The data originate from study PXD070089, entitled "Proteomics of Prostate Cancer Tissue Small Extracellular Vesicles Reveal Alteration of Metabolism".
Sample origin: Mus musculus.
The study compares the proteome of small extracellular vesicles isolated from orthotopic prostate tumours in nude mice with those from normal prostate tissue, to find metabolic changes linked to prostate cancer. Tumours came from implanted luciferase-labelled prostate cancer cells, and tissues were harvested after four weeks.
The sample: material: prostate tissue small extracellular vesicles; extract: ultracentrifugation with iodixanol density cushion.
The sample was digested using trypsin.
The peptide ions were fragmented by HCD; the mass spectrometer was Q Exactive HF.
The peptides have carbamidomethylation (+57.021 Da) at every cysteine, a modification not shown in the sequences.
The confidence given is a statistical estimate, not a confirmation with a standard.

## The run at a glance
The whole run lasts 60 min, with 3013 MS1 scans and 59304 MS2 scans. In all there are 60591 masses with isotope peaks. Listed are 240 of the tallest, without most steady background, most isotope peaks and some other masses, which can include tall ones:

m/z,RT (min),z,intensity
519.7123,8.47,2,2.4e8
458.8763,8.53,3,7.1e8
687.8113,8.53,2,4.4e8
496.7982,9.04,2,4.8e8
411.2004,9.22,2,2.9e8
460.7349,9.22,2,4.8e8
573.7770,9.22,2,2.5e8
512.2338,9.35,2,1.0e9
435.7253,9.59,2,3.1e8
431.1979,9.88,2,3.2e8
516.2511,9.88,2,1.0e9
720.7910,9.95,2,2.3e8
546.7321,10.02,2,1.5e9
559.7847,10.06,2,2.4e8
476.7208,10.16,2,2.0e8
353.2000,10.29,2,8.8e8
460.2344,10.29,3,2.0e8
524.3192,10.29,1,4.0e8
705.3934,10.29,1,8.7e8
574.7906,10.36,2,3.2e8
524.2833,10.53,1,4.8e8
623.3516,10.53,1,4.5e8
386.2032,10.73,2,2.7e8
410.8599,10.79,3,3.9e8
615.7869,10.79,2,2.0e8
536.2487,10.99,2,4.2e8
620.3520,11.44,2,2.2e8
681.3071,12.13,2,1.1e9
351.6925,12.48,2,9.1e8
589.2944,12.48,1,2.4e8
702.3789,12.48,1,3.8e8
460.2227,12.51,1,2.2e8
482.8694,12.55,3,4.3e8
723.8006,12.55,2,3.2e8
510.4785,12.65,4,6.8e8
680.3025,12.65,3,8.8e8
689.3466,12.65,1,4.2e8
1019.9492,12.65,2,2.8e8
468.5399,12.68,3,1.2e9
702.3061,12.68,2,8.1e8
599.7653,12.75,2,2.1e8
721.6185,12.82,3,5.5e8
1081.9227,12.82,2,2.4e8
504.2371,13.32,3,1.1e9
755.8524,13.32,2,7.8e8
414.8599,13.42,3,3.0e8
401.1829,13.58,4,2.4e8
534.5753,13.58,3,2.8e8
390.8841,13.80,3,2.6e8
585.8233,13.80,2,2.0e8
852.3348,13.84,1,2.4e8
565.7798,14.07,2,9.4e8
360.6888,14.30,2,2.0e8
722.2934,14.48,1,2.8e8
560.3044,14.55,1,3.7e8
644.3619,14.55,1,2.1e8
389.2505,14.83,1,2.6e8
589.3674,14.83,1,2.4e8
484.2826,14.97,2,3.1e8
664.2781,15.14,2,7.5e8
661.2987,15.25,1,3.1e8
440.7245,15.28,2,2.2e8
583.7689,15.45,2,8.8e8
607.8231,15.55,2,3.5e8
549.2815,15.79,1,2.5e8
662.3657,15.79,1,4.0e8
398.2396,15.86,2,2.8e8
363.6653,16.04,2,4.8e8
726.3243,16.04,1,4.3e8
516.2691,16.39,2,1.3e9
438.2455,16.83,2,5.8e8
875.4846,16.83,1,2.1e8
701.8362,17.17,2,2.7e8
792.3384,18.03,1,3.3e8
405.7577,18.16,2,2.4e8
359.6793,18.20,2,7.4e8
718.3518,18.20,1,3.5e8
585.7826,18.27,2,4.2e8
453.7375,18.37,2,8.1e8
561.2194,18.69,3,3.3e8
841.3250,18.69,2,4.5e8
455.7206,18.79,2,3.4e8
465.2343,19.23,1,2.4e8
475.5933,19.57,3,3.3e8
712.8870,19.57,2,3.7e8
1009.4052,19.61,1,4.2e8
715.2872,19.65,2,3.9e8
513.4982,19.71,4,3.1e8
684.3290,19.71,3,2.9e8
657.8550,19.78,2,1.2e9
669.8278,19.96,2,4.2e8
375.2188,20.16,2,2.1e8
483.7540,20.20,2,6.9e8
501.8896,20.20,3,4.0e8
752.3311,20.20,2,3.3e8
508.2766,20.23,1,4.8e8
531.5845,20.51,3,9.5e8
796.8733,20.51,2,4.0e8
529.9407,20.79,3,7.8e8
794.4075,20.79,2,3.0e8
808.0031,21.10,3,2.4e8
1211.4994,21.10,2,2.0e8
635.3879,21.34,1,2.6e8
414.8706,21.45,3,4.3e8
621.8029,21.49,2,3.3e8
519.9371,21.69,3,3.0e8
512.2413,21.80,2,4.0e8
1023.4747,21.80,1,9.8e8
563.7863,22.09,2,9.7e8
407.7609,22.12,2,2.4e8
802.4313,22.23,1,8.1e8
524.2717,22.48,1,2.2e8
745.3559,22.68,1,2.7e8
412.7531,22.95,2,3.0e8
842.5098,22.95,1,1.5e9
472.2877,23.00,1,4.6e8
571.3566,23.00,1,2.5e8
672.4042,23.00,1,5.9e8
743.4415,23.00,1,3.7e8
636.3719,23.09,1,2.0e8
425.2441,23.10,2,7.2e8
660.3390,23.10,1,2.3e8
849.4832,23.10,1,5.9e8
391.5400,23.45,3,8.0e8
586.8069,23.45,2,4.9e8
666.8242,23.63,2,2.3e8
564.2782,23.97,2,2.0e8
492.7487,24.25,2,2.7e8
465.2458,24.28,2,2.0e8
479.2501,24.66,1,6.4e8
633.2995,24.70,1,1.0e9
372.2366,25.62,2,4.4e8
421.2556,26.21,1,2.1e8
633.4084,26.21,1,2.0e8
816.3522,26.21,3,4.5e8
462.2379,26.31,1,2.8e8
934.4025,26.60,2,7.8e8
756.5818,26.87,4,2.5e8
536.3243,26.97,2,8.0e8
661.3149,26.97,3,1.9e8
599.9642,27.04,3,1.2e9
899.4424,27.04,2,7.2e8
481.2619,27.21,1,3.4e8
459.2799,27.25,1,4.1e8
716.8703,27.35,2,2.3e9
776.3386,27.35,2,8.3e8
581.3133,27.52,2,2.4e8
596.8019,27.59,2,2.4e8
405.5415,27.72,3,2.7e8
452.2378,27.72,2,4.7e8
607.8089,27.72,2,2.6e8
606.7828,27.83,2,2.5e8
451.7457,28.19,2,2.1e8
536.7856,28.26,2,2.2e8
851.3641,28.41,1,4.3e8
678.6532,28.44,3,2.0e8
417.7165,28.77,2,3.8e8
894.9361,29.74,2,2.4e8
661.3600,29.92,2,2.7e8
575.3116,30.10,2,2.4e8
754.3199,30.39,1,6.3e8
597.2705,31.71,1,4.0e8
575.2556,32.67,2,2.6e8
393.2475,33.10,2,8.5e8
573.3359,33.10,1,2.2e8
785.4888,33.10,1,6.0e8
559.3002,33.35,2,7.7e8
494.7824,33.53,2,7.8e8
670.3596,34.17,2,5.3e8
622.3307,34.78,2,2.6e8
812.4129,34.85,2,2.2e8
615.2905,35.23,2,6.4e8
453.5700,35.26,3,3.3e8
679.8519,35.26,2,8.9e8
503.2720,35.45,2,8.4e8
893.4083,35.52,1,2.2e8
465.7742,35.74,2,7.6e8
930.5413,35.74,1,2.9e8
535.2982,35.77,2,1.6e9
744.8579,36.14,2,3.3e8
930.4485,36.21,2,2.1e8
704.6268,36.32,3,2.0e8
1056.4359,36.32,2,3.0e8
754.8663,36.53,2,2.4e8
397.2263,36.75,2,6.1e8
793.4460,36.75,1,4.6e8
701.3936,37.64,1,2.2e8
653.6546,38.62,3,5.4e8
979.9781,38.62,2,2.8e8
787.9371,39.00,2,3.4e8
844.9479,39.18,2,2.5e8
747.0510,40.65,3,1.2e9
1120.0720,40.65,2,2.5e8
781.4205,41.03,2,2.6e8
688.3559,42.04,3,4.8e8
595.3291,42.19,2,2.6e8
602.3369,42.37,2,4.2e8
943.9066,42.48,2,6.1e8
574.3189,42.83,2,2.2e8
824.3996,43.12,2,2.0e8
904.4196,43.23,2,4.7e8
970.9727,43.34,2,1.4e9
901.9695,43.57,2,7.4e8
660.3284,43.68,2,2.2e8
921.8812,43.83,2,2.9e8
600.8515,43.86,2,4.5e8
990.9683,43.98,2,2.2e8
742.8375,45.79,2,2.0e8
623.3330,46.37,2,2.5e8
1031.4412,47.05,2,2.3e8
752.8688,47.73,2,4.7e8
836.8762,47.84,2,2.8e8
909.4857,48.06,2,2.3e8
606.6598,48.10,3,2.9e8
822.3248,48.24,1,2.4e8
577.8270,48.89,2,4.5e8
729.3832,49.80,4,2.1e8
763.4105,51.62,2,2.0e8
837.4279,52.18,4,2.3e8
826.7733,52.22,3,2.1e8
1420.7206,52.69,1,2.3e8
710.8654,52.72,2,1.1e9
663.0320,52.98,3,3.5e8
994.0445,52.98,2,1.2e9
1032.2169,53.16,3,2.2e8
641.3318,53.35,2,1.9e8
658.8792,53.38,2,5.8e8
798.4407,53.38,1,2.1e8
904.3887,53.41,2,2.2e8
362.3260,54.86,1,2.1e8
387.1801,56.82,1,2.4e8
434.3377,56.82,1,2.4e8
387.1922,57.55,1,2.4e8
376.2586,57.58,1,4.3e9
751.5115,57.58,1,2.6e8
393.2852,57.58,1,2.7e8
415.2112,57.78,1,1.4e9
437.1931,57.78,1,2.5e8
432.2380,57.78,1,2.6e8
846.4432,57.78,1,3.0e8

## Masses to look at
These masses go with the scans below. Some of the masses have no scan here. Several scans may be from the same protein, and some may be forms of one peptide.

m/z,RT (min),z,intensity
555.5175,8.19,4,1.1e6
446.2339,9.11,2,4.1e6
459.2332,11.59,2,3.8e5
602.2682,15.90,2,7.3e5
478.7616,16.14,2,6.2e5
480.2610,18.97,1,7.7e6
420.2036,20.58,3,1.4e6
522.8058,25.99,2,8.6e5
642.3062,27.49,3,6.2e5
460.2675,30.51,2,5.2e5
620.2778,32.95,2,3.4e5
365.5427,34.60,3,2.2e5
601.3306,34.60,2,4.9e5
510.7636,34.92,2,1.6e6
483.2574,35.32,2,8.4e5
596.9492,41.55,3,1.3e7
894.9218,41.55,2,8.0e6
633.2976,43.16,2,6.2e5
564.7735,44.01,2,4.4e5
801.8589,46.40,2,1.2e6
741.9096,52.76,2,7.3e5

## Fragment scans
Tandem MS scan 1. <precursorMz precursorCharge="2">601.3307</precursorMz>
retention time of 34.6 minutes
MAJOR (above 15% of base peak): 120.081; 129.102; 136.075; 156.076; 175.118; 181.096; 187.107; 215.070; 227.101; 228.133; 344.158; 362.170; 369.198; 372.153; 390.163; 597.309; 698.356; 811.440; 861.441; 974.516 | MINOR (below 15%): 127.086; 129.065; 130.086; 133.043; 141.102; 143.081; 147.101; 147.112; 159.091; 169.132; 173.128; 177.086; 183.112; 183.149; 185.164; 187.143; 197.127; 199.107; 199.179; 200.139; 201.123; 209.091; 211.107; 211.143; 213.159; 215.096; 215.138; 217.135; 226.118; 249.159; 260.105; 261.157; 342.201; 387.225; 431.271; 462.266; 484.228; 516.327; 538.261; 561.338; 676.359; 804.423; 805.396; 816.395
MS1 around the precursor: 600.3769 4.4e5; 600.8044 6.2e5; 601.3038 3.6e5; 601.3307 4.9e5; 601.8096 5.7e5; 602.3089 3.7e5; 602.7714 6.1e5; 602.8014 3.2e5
Proposed sequence: LNLGQDVSSLR [high]
From: Ryanodine receptor 1 (Ryr1, E9PZQ0)
Ions assigned: 228.13: b2 | 175.12: y1 | 861.44: y8 | 974.52: y9 | 462.27: y4 | 676.36: y6 | 200.14: a2 | 561.34: y5 | 804.42: y7 | 211.11: b2-NH3

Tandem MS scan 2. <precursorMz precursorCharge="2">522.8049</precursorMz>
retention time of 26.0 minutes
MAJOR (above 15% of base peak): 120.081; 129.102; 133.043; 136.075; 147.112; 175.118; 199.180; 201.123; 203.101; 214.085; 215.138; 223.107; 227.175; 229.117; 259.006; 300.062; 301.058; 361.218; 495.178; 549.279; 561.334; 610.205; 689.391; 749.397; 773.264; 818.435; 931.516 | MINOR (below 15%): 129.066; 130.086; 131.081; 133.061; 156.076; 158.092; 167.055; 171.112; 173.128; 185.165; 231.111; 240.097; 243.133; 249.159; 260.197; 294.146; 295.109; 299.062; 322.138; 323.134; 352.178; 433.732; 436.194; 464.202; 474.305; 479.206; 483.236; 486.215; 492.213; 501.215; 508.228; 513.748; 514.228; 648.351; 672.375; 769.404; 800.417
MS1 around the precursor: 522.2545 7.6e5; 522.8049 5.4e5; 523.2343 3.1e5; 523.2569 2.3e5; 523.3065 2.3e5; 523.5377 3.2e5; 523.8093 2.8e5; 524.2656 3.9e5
Proposed sequence: ILEQSLSVR [high]
From: Ryanodine receptor 1 (Ryr1, E9PZQ0)
Ions assigned: 199.18: a2 | 818.44: y7 | 175.12: y1 | 227.18: b2 | 689.39: y6 | 561.33: y5 | 931.52: y8 | 361.22: y3 | 474.31: y4 | 158.09: y1-NH3 | 800.42: y7-H2O

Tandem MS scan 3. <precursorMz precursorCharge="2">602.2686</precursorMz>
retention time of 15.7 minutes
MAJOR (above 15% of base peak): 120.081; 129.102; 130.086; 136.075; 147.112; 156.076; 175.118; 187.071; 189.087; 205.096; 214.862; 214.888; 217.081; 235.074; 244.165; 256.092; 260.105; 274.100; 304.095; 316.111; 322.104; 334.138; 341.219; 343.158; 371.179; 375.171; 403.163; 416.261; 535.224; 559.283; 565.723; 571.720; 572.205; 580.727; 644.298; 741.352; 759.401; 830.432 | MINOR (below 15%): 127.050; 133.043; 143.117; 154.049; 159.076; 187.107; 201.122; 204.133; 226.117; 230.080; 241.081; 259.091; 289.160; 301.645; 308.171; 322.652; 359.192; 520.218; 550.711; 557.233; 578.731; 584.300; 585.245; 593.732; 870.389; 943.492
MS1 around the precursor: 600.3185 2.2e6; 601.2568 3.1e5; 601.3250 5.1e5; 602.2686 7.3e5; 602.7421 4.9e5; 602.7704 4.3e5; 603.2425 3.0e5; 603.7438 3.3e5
Proposed sequence: FGEEPPEENR [high]
From: Ryanodine receptor 1 (Ryr1, E9PZQ0)
Ions assigned: 741.35: y6 | 120.08: Imm-F | 371.18: y6 2+ | 175.12: y1 | 205.10: b2 | 644.30: y5 | 334.14: b3 | 316.11: int GEE | 322.65: y5 2+ | 289.16: y2 | 520.22: y9-NH3 2+ | 870.39: y7

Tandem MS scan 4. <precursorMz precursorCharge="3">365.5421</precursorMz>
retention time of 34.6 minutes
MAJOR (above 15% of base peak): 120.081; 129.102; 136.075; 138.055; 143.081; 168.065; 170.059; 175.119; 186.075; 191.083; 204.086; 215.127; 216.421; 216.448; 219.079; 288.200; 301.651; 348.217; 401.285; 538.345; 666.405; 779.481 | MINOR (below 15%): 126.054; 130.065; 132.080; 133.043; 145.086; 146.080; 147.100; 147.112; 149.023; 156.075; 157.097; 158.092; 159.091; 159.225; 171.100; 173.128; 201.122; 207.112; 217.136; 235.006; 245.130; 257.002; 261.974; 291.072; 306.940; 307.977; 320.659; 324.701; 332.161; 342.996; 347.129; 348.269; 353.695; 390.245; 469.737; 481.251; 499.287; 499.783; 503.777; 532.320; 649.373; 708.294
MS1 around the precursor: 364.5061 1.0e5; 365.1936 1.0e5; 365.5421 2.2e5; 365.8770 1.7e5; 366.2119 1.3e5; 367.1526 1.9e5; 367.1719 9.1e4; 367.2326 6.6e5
Proposed sequence: PSMLQHLLR [high]
From: Ryanodine receptor 1 (Ryr1, E9PZQ0)
Ions assigned: 175.12: y1 | 538.35: y4 | 666.41: y5 | 401.29: y3 | 288.20: y2 | 779.48: y6 | 499.29: y8 2+ | 157.10: a2 | 390.25: y6 2+ | 158.09: y1-NH3 | 649.37: y5-NH3 | 332.16: int SML

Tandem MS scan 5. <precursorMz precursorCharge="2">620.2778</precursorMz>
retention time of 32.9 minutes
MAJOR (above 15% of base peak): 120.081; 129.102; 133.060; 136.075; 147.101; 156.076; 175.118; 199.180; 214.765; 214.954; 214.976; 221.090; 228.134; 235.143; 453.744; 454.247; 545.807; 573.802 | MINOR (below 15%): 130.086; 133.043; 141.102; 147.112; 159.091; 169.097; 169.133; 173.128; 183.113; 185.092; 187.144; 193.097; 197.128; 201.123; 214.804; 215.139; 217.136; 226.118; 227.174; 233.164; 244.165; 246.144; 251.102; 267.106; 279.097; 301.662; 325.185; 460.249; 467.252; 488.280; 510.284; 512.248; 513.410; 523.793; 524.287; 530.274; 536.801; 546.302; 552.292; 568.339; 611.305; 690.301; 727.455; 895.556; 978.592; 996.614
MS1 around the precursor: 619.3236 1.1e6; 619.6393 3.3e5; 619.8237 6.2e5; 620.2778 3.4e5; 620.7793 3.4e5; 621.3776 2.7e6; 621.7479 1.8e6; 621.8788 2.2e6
Proposed sequence: YGESLCFVQH [medium]
From: Ryanodine receptor 1 (Ryr1, E9PZQ0), if the peptide is right
Ions assigned: 136.08: Imm-Y | 156.08: y1 | 120.08: Imm-F | 221.09: b2 | 133.04: Imm-C(cam) | 267.11: y2-NH3 | 690.30: y5 | 193.10: a2 | 530.27: y4

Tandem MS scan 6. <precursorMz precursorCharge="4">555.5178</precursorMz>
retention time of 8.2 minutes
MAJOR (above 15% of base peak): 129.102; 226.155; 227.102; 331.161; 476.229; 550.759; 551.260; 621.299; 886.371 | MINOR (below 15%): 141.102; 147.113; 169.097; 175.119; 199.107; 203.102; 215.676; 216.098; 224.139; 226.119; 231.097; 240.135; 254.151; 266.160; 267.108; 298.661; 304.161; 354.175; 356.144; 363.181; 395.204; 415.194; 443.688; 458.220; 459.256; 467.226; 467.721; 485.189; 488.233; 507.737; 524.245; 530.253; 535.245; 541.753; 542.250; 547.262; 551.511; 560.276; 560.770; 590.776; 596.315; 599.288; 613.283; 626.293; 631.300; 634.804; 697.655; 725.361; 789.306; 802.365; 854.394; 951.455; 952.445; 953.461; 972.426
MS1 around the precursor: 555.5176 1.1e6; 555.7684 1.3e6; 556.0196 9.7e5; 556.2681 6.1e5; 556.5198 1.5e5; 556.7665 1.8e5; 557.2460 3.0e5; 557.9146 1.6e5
Proposed sequence: KTEEKPEEEPAPEEHKPQS [high]
From: Ryanodine receptor 1 (Ryr1, E9PZQ0)
Ions assigned: 476.23: y8 2+ | 551.26: precursor-NH3 4+ | 550.76: b9 2+ | 621.30: int PEEHK | 331.16: y3 | 634.80: b11 2+ | 356.14: int PEE | 951.46: y8 | 459.26: y4 | 298.66: y5 2+ | 551.51: precursor-NH3 4+ isotope | 560.28: y10 2+ | 596.32: y5 | 626.29: b11-NH3 2+ | 542.25: b9-NH3 2+ | 599.29: b10 2+ | 541.75: b9-H2O 2+ | 535.25: y14 3+ | 802.37: y14 2+ | 354.18: y6-H2O 2+ | 488.23: b4 | 363.18: y6 2+ | 725.36: y6 | 395.20: int EHK | 467.72: y8-NH3 2+ | 524.25: int EEHK | 485.19: int PEEE | 697.66: y18 3+ | 854.39: y7 | 590.78: b10-NH3 2+ | 216.10: y2-H2O | 953.46: b8-H2O | 467.23: y8-H2O 2+

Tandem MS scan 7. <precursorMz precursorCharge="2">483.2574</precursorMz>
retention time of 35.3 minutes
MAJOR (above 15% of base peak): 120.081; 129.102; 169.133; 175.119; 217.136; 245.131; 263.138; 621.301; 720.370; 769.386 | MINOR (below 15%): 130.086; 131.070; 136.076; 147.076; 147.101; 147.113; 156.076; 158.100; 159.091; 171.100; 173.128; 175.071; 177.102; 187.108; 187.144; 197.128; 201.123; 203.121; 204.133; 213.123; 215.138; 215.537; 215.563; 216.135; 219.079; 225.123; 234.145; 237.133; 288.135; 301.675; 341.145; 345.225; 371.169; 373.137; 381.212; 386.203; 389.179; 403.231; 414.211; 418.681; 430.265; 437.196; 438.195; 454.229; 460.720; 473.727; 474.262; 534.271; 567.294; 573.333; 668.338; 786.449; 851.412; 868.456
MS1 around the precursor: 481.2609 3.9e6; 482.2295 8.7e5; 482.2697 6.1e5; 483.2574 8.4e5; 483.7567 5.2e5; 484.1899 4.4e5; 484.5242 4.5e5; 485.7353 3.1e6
Proposed sequence: PVTTWFSK [high]
From: Ryanodine receptor 1 (Ryr1, E9PZQ0)
Ions assigned: 169.13: a2 | 120.08: Imm-F | 769.39: y6 | 129.10: y1-H2O | 197.13: b2 | 147.11: y1 | 381.21: y3 | 159.09: Imm-W | 234.15: y2 | 868.46: y7 | 130.09: y1-NH3 | 371.17: int TTW-H2O | 567.29: y4 | 389.18: int TTW | 668.34: y5 | 216.14: y2-H2O

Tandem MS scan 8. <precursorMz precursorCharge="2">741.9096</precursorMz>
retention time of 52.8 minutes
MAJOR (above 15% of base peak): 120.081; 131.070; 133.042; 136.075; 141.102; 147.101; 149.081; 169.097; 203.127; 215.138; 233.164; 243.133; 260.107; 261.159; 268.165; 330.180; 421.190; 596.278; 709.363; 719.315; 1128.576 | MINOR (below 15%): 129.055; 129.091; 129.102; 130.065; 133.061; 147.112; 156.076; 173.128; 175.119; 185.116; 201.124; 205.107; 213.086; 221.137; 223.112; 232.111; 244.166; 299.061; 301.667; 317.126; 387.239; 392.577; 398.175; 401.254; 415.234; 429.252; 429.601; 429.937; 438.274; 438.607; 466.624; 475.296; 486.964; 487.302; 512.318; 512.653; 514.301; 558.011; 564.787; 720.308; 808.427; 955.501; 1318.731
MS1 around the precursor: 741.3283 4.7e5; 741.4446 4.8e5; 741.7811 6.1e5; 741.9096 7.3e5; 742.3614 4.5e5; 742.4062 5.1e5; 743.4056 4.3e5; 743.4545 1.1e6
Proposed sequence: LFPAVFVLPTHQN [fairly high]
From: Ryanodine receptor 1 (Ryr1, E9PZQ0)
Ions assigned: 596.28: y5 | 120.08: Imm-F | 233.16: a2 | 261.16: b2 | 709.36: y6 | 955.50: y8 | 398.18: y3 | 429.25: b4 | 808.43: y7 | 401.25: a4 | 133.06: y1

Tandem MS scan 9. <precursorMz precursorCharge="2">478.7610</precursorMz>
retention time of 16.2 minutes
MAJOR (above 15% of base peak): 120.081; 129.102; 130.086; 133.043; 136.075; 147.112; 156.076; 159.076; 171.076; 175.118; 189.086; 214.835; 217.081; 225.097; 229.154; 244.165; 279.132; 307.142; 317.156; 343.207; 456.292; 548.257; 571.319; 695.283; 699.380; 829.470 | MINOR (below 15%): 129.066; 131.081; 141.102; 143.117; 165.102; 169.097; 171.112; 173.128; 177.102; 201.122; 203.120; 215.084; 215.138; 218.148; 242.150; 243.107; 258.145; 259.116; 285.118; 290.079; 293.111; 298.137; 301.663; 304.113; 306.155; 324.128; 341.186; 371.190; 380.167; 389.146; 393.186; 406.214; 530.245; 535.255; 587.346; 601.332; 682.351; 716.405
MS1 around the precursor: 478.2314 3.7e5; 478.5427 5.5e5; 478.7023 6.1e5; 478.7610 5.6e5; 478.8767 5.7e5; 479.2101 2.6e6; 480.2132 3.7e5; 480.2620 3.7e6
Proposed sequence: SAVQDIPAR [high]
From: Ryanodine receptor 1 (Ryr1, E9PZQ0)
Ions assigned: 175.12: y1 | 571.32: y5 | 456.29: y4 | 159.08: b2 | 699.38: y6 | 343.21: y3 | 131.08: a2 | 258.15: b3 | 341.19: y6-H2O 2+ | 682.35: y6-NH3

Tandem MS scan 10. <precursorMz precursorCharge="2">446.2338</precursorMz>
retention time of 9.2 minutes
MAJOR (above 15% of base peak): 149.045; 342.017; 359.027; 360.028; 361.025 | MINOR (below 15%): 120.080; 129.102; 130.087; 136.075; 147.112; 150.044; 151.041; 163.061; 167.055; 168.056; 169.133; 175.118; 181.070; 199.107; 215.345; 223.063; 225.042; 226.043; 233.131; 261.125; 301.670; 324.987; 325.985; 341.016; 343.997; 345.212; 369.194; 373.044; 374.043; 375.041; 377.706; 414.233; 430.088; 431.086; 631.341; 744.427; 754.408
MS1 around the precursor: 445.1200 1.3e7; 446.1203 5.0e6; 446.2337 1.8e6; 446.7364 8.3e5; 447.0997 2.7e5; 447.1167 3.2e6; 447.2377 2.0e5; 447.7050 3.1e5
Proposed sequence: M[Oxidation]LGQTPTK [fairly high]
From: Troponin C, skeletal muscle (Tnnc2, P20801)
Ions assigned: 233.13: a2 | 631.34: y6 | 345.21: y3 | 129.10: y1-H2O | 147.11: y1 | 414.23: precursor-CH4SO 2+ | 130.09: y1-NH3 | 744.43: y7 | 261.13: b2

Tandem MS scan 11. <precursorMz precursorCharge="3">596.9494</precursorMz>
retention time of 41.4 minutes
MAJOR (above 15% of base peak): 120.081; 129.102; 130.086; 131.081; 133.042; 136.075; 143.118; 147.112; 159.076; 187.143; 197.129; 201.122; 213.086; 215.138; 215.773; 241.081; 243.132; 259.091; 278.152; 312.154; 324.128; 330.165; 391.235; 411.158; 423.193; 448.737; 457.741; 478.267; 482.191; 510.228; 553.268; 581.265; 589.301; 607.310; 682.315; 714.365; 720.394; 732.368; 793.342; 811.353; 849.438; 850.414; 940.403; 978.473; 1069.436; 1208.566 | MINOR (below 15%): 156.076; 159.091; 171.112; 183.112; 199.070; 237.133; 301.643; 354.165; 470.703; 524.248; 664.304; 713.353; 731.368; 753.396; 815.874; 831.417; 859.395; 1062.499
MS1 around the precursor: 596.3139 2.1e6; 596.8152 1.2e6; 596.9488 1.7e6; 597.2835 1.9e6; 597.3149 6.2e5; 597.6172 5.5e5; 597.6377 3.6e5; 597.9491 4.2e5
Proposed sequence: ASGEHVTEEEIESLMK [high]
From: Troponin C, skeletal muscle (Tnnc2, P20801)
Ions assigned: 607.31: y5 | 720.39: y6 | 478.27: y4 | 278.15: y2 | 131.08: a2 | 147.11: y1 | 1069.44: b10 | 159.08: b2 | 940.40: b9 | 129.10: y1-H2O | 581.27: b6 | 324.13: int GEH | 849.44: y7 | 811.35: b8 | 312.15: int VTE-H2O | 130.09: y1-NH3 | 259.09: int EE | 241.08: int EE-H2O | 330.17: int VTE | 978.47: y8 | 589.30: y5-H2O | 215.14: int EI-CO | 423.19: int GEHV | 1208.57: y10 | 411.16: int SGEH | 482.19: b5 | 682.32: b7 | 391.24: y3 | 793.34: b8-H2O | 201.12: int VT | 243.13: int EI | 553.27: a6 | 237.13: int HV | 859.40: y15 2+ | 815.87: y14 2+ | 470.70: b9 2+ | 831.42: y7-H2O | 664.30: b7-H2O | 183.11: int VT-H2O

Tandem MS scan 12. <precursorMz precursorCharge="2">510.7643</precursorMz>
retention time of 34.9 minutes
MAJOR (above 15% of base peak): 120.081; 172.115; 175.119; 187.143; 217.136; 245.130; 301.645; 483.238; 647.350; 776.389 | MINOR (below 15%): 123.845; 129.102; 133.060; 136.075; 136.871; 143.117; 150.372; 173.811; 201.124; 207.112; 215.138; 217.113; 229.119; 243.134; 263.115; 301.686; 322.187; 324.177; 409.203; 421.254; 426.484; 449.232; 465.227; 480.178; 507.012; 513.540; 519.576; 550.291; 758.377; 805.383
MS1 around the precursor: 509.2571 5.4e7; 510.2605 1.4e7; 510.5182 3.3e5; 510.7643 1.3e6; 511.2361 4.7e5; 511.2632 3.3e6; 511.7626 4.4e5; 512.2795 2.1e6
Proposed sequence: MIEPEVFR [high]
From: Ryanodine receptor 1 (Ryr1, E9PZQ0)
Ions assigned: 217.14: a2 | 647.35: y5 | 776.39: y6 | 245.13: b2 | 120.08: Imm-F | 175.12: y1 | 324.18: y5 2+ | 243.13: int IE | 201.12: int EV-CO | 421.25: y3 | 322.19: y2 | 758.38: y6-H2O | 550.29: y4 | 215.14: int IE-CO | 229.12: int EV

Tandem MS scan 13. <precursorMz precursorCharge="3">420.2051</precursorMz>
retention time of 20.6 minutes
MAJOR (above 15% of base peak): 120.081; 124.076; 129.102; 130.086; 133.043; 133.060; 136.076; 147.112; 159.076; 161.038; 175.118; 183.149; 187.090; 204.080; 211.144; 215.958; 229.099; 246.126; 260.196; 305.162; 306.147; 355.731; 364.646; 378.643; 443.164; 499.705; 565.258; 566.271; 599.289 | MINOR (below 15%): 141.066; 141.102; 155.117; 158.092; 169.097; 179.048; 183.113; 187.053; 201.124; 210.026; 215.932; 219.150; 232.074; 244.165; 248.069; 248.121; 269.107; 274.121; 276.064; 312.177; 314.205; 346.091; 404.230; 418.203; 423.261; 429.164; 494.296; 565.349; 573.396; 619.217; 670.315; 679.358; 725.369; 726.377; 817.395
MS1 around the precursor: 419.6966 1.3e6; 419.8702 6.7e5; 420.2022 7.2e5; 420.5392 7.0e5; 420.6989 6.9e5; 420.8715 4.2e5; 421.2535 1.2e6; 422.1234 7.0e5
Proposed sequence: CAPLFAGTEHR [high]
From: Ryanodine receptor 1 (Ryr1, E9PZQ0)
Ions assigned: 175.12: y1 | 120.08: Imm-F | 204.08: a2 | 133.04: a1 | 599.29: y5 | 817.40: y7 | 312.18: y2 | 232.07: b2 | 158.09: y1-NH3

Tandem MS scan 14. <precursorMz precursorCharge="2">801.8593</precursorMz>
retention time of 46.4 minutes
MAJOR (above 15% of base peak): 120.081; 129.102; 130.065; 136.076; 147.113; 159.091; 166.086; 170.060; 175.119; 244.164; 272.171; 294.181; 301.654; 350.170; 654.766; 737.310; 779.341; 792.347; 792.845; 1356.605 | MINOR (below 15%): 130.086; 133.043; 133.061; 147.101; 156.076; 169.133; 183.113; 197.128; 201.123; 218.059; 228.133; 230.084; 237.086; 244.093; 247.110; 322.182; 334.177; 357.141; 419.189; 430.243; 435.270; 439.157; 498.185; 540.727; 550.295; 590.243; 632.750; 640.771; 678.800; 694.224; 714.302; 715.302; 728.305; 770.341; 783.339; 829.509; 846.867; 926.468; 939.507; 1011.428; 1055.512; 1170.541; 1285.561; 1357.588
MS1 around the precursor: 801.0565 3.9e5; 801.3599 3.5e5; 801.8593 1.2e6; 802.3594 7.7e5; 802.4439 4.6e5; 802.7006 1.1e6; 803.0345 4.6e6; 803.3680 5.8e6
Proposed sequence: VM[Oxidation]ADDEFTQDLFR [high]
From: Ryanodine receptor 1 (Ryr1, E9PZQ0)
Ions assigned: 792.85: precursor-H2O 2+ | 120.08: Imm-F | 175.12: y1 | 1356.61: y11 | 247.11: b2 | 926.47: y7 | 1170.54: y9 | 678.80: y11 2+ | 550.30: y4 | 183.11: b2-CH4SO | 322.18: y2 | 1055.51: y8 | 435.27: y3 | 1285.56: y10

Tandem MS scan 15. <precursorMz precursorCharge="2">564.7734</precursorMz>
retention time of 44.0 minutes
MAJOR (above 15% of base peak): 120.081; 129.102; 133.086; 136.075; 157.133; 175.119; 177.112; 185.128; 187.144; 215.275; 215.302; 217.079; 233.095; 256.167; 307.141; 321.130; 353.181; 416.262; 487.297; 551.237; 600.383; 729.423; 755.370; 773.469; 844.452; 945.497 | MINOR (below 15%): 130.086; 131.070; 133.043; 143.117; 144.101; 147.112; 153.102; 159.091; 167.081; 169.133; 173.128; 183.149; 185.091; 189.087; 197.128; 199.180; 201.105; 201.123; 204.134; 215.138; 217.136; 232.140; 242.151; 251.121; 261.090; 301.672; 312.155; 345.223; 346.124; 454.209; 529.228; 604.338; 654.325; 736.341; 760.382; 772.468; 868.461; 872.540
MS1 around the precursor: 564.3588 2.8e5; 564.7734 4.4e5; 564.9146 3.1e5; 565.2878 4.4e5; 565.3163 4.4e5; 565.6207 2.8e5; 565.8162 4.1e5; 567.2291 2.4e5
Proposed sequence: EMITSLFCK [fairly high]
From: Ryanodine receptor 1 (Ryr1, E9PZQ0)
Ions assigned: 120.08: Imm-F | 129.10: y1-H2O | 307.14: y2 | 755.37: y6 | 233.10: a2 | 147.11: y1 | 454.21: y3 | 654.33: y5 | 133.04: Imm-C(cam) | 261.09: b2 | 130.09: y1-NH3 | 868.46: y7
Probably co-isolated: ALTDELAALGR, charge 2, m/z 565.32; its peaks: 175.12: y1 | 185.13: b2 | 232.14: y2 | 345.22: y3 | 416.26: y4 | 487.30: y5 | 600.38: y6 | 729.42: y7 | 844.45: y8 | 945.50: y9

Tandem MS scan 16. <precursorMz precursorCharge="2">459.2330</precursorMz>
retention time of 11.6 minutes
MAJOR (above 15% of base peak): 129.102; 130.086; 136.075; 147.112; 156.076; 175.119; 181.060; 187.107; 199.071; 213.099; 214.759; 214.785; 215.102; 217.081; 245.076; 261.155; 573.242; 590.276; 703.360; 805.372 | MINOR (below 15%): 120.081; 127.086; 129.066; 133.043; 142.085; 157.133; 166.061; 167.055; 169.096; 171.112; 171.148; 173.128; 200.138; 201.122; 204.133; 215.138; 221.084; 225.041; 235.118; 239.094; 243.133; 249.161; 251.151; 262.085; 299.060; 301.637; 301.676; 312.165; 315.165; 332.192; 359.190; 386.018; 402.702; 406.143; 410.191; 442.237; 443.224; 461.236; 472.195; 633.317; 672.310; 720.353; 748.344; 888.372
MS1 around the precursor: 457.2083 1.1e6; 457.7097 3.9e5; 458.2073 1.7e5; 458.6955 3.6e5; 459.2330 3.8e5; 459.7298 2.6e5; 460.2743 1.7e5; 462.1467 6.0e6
Proposed sequence: DVIEEQGK [high]
From: Ryanodine receptor 1 (Ryr1, E9PZQ0)
Ions assigned: 187.11: a2 | 129.10: y1-H2O | 703.36: y6 | 215.10: b2 | 590.28: y5 | 147.11: y1 | 130.09: y1-NH3 | 461.24: y4 | 204.13: y2 | 332.19: y3 | 443.22: y4-H2O | 315.17: y3-NH3

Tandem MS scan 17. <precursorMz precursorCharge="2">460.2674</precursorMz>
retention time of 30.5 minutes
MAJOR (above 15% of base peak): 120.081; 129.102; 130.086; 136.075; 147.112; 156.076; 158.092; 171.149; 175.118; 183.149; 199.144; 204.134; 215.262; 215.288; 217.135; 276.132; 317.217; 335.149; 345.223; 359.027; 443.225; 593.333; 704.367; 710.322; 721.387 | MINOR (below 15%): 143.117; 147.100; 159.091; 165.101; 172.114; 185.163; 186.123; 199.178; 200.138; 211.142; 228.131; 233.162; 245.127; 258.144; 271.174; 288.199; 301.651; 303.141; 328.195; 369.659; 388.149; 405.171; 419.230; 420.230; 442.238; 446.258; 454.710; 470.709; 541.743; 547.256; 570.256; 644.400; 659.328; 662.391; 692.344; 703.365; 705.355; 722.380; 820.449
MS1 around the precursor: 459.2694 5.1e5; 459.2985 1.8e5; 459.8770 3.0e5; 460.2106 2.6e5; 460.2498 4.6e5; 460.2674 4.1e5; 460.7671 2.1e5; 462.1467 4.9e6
Proposed sequence: VVQFELGK [high]
From: Ryanodine receptor 1 (Ryr1, E9PZQ0)
Ions assigned: 171.15: a2 | 120.08: Imm-F | 129.10: y1-H2O | 704.37: y6-NH3 | 593.33: y5 | 204.13: y2 | 199.14: b2 | 317.22: y3 | 147.11: y1 | 721.39: y6 | 130.09: y1-NH3 | 186.12: y2-H2O | 703.37: y6-H2O | 446.26: y4 | 820.45: y7

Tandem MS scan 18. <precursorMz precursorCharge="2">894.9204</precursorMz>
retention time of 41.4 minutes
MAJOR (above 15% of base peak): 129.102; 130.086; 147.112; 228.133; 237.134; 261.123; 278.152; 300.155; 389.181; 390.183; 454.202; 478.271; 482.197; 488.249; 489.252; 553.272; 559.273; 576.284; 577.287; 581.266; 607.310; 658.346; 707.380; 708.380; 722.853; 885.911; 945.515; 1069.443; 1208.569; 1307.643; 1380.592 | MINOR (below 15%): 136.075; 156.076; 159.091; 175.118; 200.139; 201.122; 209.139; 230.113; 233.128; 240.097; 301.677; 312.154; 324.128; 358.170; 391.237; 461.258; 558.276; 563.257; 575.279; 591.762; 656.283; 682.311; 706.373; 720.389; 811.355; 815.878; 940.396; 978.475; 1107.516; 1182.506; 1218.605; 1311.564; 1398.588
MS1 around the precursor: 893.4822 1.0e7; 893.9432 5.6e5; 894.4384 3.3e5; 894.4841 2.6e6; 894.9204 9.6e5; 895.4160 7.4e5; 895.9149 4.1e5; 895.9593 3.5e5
The same neutral mass as scan 11, in a different charge state and at about the same time. Shared peaks include that scan's y2, y3, y4, y5, y6, y8, y10 and y14 2+.
Proposed sequence: ASGEHVTEEEIESLMK [high]
From: Troponin C, skeletal muscle (Tnnc2, P20801)
Ions assigned: 1208.57: y10 | 482.20: b5 | 581.27: b6 | 278.15: y2 | 147.11: y1 | 478.27: y4 | 1069.44: b10 | 454.20: a5 | 722.85: y12 2+ | 553.27: a6 | 1307.64: y11 | 885.91: precursor-H2O 2+ | 129.10: y1-H2O | 261.12: y2-NH3 | 130.09: y1-NH3 | 607.31: y5 | 237.13: int HV | 1380.59: b13-H2O | 1398.59: b13 | 1182.51: b11 | 391.24: y3 | 1311.56: b12 | 209.14: int HV-CO | 656.28: b12 2+ | 1107.52: y9 | 682.31: b7 | 201.12: int VT | 720.39: y6 | 324.13: int GEH | 811.36: b8 | 978.48: y8 | 563.26: b6-H2O | 940.40: b9 | 591.76: b11 2+ | 815.88: y14 2+

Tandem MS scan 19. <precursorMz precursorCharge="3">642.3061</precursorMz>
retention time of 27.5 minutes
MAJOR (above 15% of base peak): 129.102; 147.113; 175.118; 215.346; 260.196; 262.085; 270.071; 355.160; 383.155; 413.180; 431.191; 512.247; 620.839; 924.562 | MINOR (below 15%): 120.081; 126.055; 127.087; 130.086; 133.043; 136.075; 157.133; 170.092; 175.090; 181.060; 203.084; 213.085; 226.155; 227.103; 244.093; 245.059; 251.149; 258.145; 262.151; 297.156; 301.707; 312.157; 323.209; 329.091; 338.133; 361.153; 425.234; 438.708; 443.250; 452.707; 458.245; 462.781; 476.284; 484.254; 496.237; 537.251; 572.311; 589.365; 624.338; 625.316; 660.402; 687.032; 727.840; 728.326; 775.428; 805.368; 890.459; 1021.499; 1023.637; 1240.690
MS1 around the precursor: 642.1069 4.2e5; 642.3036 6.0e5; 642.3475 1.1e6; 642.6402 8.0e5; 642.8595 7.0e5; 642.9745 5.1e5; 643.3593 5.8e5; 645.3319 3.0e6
Proposed sequence: AMLHQEGHMDDALSLTR [fairly high]
From: Ryanodine receptor 1 (Ryr1, E9PZQ0)
Ions assigned: 175.12: y1 | 175.09: a2 | 890.46: y8 | 476.28: y4 | 660.40: y6 | 203.08: b2 | 1021.50: y9 | 805.37: y14 2+ | 775.43: y7 | 452.71: b8 2+ | 728.33: y13-NH3 2+ | 589.37: y5 | 537.25: y14 3+ | 727.84: y13-H2O 2+

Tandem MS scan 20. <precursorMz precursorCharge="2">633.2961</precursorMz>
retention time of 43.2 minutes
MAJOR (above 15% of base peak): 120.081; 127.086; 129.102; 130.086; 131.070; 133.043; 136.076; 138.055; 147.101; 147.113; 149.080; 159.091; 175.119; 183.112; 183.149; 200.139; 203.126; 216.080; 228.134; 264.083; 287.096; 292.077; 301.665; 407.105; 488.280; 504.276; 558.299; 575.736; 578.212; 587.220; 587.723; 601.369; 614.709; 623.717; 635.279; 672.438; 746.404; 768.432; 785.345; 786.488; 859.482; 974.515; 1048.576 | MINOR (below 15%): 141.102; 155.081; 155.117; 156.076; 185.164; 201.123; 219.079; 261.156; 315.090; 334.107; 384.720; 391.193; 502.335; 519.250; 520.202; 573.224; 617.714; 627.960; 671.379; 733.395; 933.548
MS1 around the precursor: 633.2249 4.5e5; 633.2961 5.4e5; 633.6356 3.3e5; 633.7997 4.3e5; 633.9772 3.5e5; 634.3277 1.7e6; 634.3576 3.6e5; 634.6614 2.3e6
Proposed sequence: CMDILELSER [high]
From: Ryanodine receptor 1 (Ryr1, E9PZQ0)
Ions assigned: 407.11: b3 | 746.40: y6 | 974.52: y8 | 175.12: y1 | 264.08: a2 | 133.04: a1 | 292.08: b2 | 859.48: y7 | 504.28: y4 | 391.19: y3

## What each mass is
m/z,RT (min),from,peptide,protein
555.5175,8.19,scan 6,KTEEKPEEEPAPEEHKPQS,Ryr1
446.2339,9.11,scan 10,M[Oxidation]LGQTPTK,Tnnc2
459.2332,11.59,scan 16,DVIEEQGK,Ryr1
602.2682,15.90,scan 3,FGEEPPEENR,Ryr1
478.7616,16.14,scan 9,SAVQDIPAR,Ryr1
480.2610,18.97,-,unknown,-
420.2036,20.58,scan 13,CAPLFAGTEHR,Ryr1
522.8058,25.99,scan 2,ILEQSLSVR,Ryr1
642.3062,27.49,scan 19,AMLHQEGHMDDALSLTR,Ryr1
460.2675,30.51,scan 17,VVQFELGK,Ryr1
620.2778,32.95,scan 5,YGESLCFVQH (uncertain),"Ryr1, if the peptide is right"
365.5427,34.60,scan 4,PSMLQHLLR,Ryr1
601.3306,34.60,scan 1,LNLGQDVSSLR,Ryr1
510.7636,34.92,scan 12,MIEPEVFR,Ryr1
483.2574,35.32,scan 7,PVTTWFSK,Ryr1
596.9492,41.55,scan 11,ASGEHVTEEEIESLMK,Tnnc2
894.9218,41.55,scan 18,ASGEHVTEEEIESLMK,Tnnc2
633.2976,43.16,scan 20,CMDILELSER,Ryr1
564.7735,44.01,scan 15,EMITSLFCK,Ryr1
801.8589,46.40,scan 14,VM[Oxidation]ADDEFTQDLFR,Ryr1
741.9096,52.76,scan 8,LFPAVFVLPTHQN,Ryr1

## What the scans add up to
- Scans 1, 2, 3, 4, 6, 7, 8, 9, 12, 13, 14, 15, 16, 17, 19 and 20: 16 peptides of Ryanodine receptor 1 (Ryr1, E9PZQ0). These scans cover residues 69-77, 377-393, 1009-1017, 1203-1213, 1234-1241, 1549-1569, 1648-1657, 1867-1874, 2076-2094, 2407-2416, 2566-2576, 2617-2625, 3038-3046, 3877-3889 and 3944-3951 of its 5035 residues. Scan 5 may belong here too.
- Scans 10, 11 and 18: 2 peptides of Troponin C, skeletal muscle (Tnnc2, P20801). These scans cover residues 46-53 and 122-137 of its 160 residues.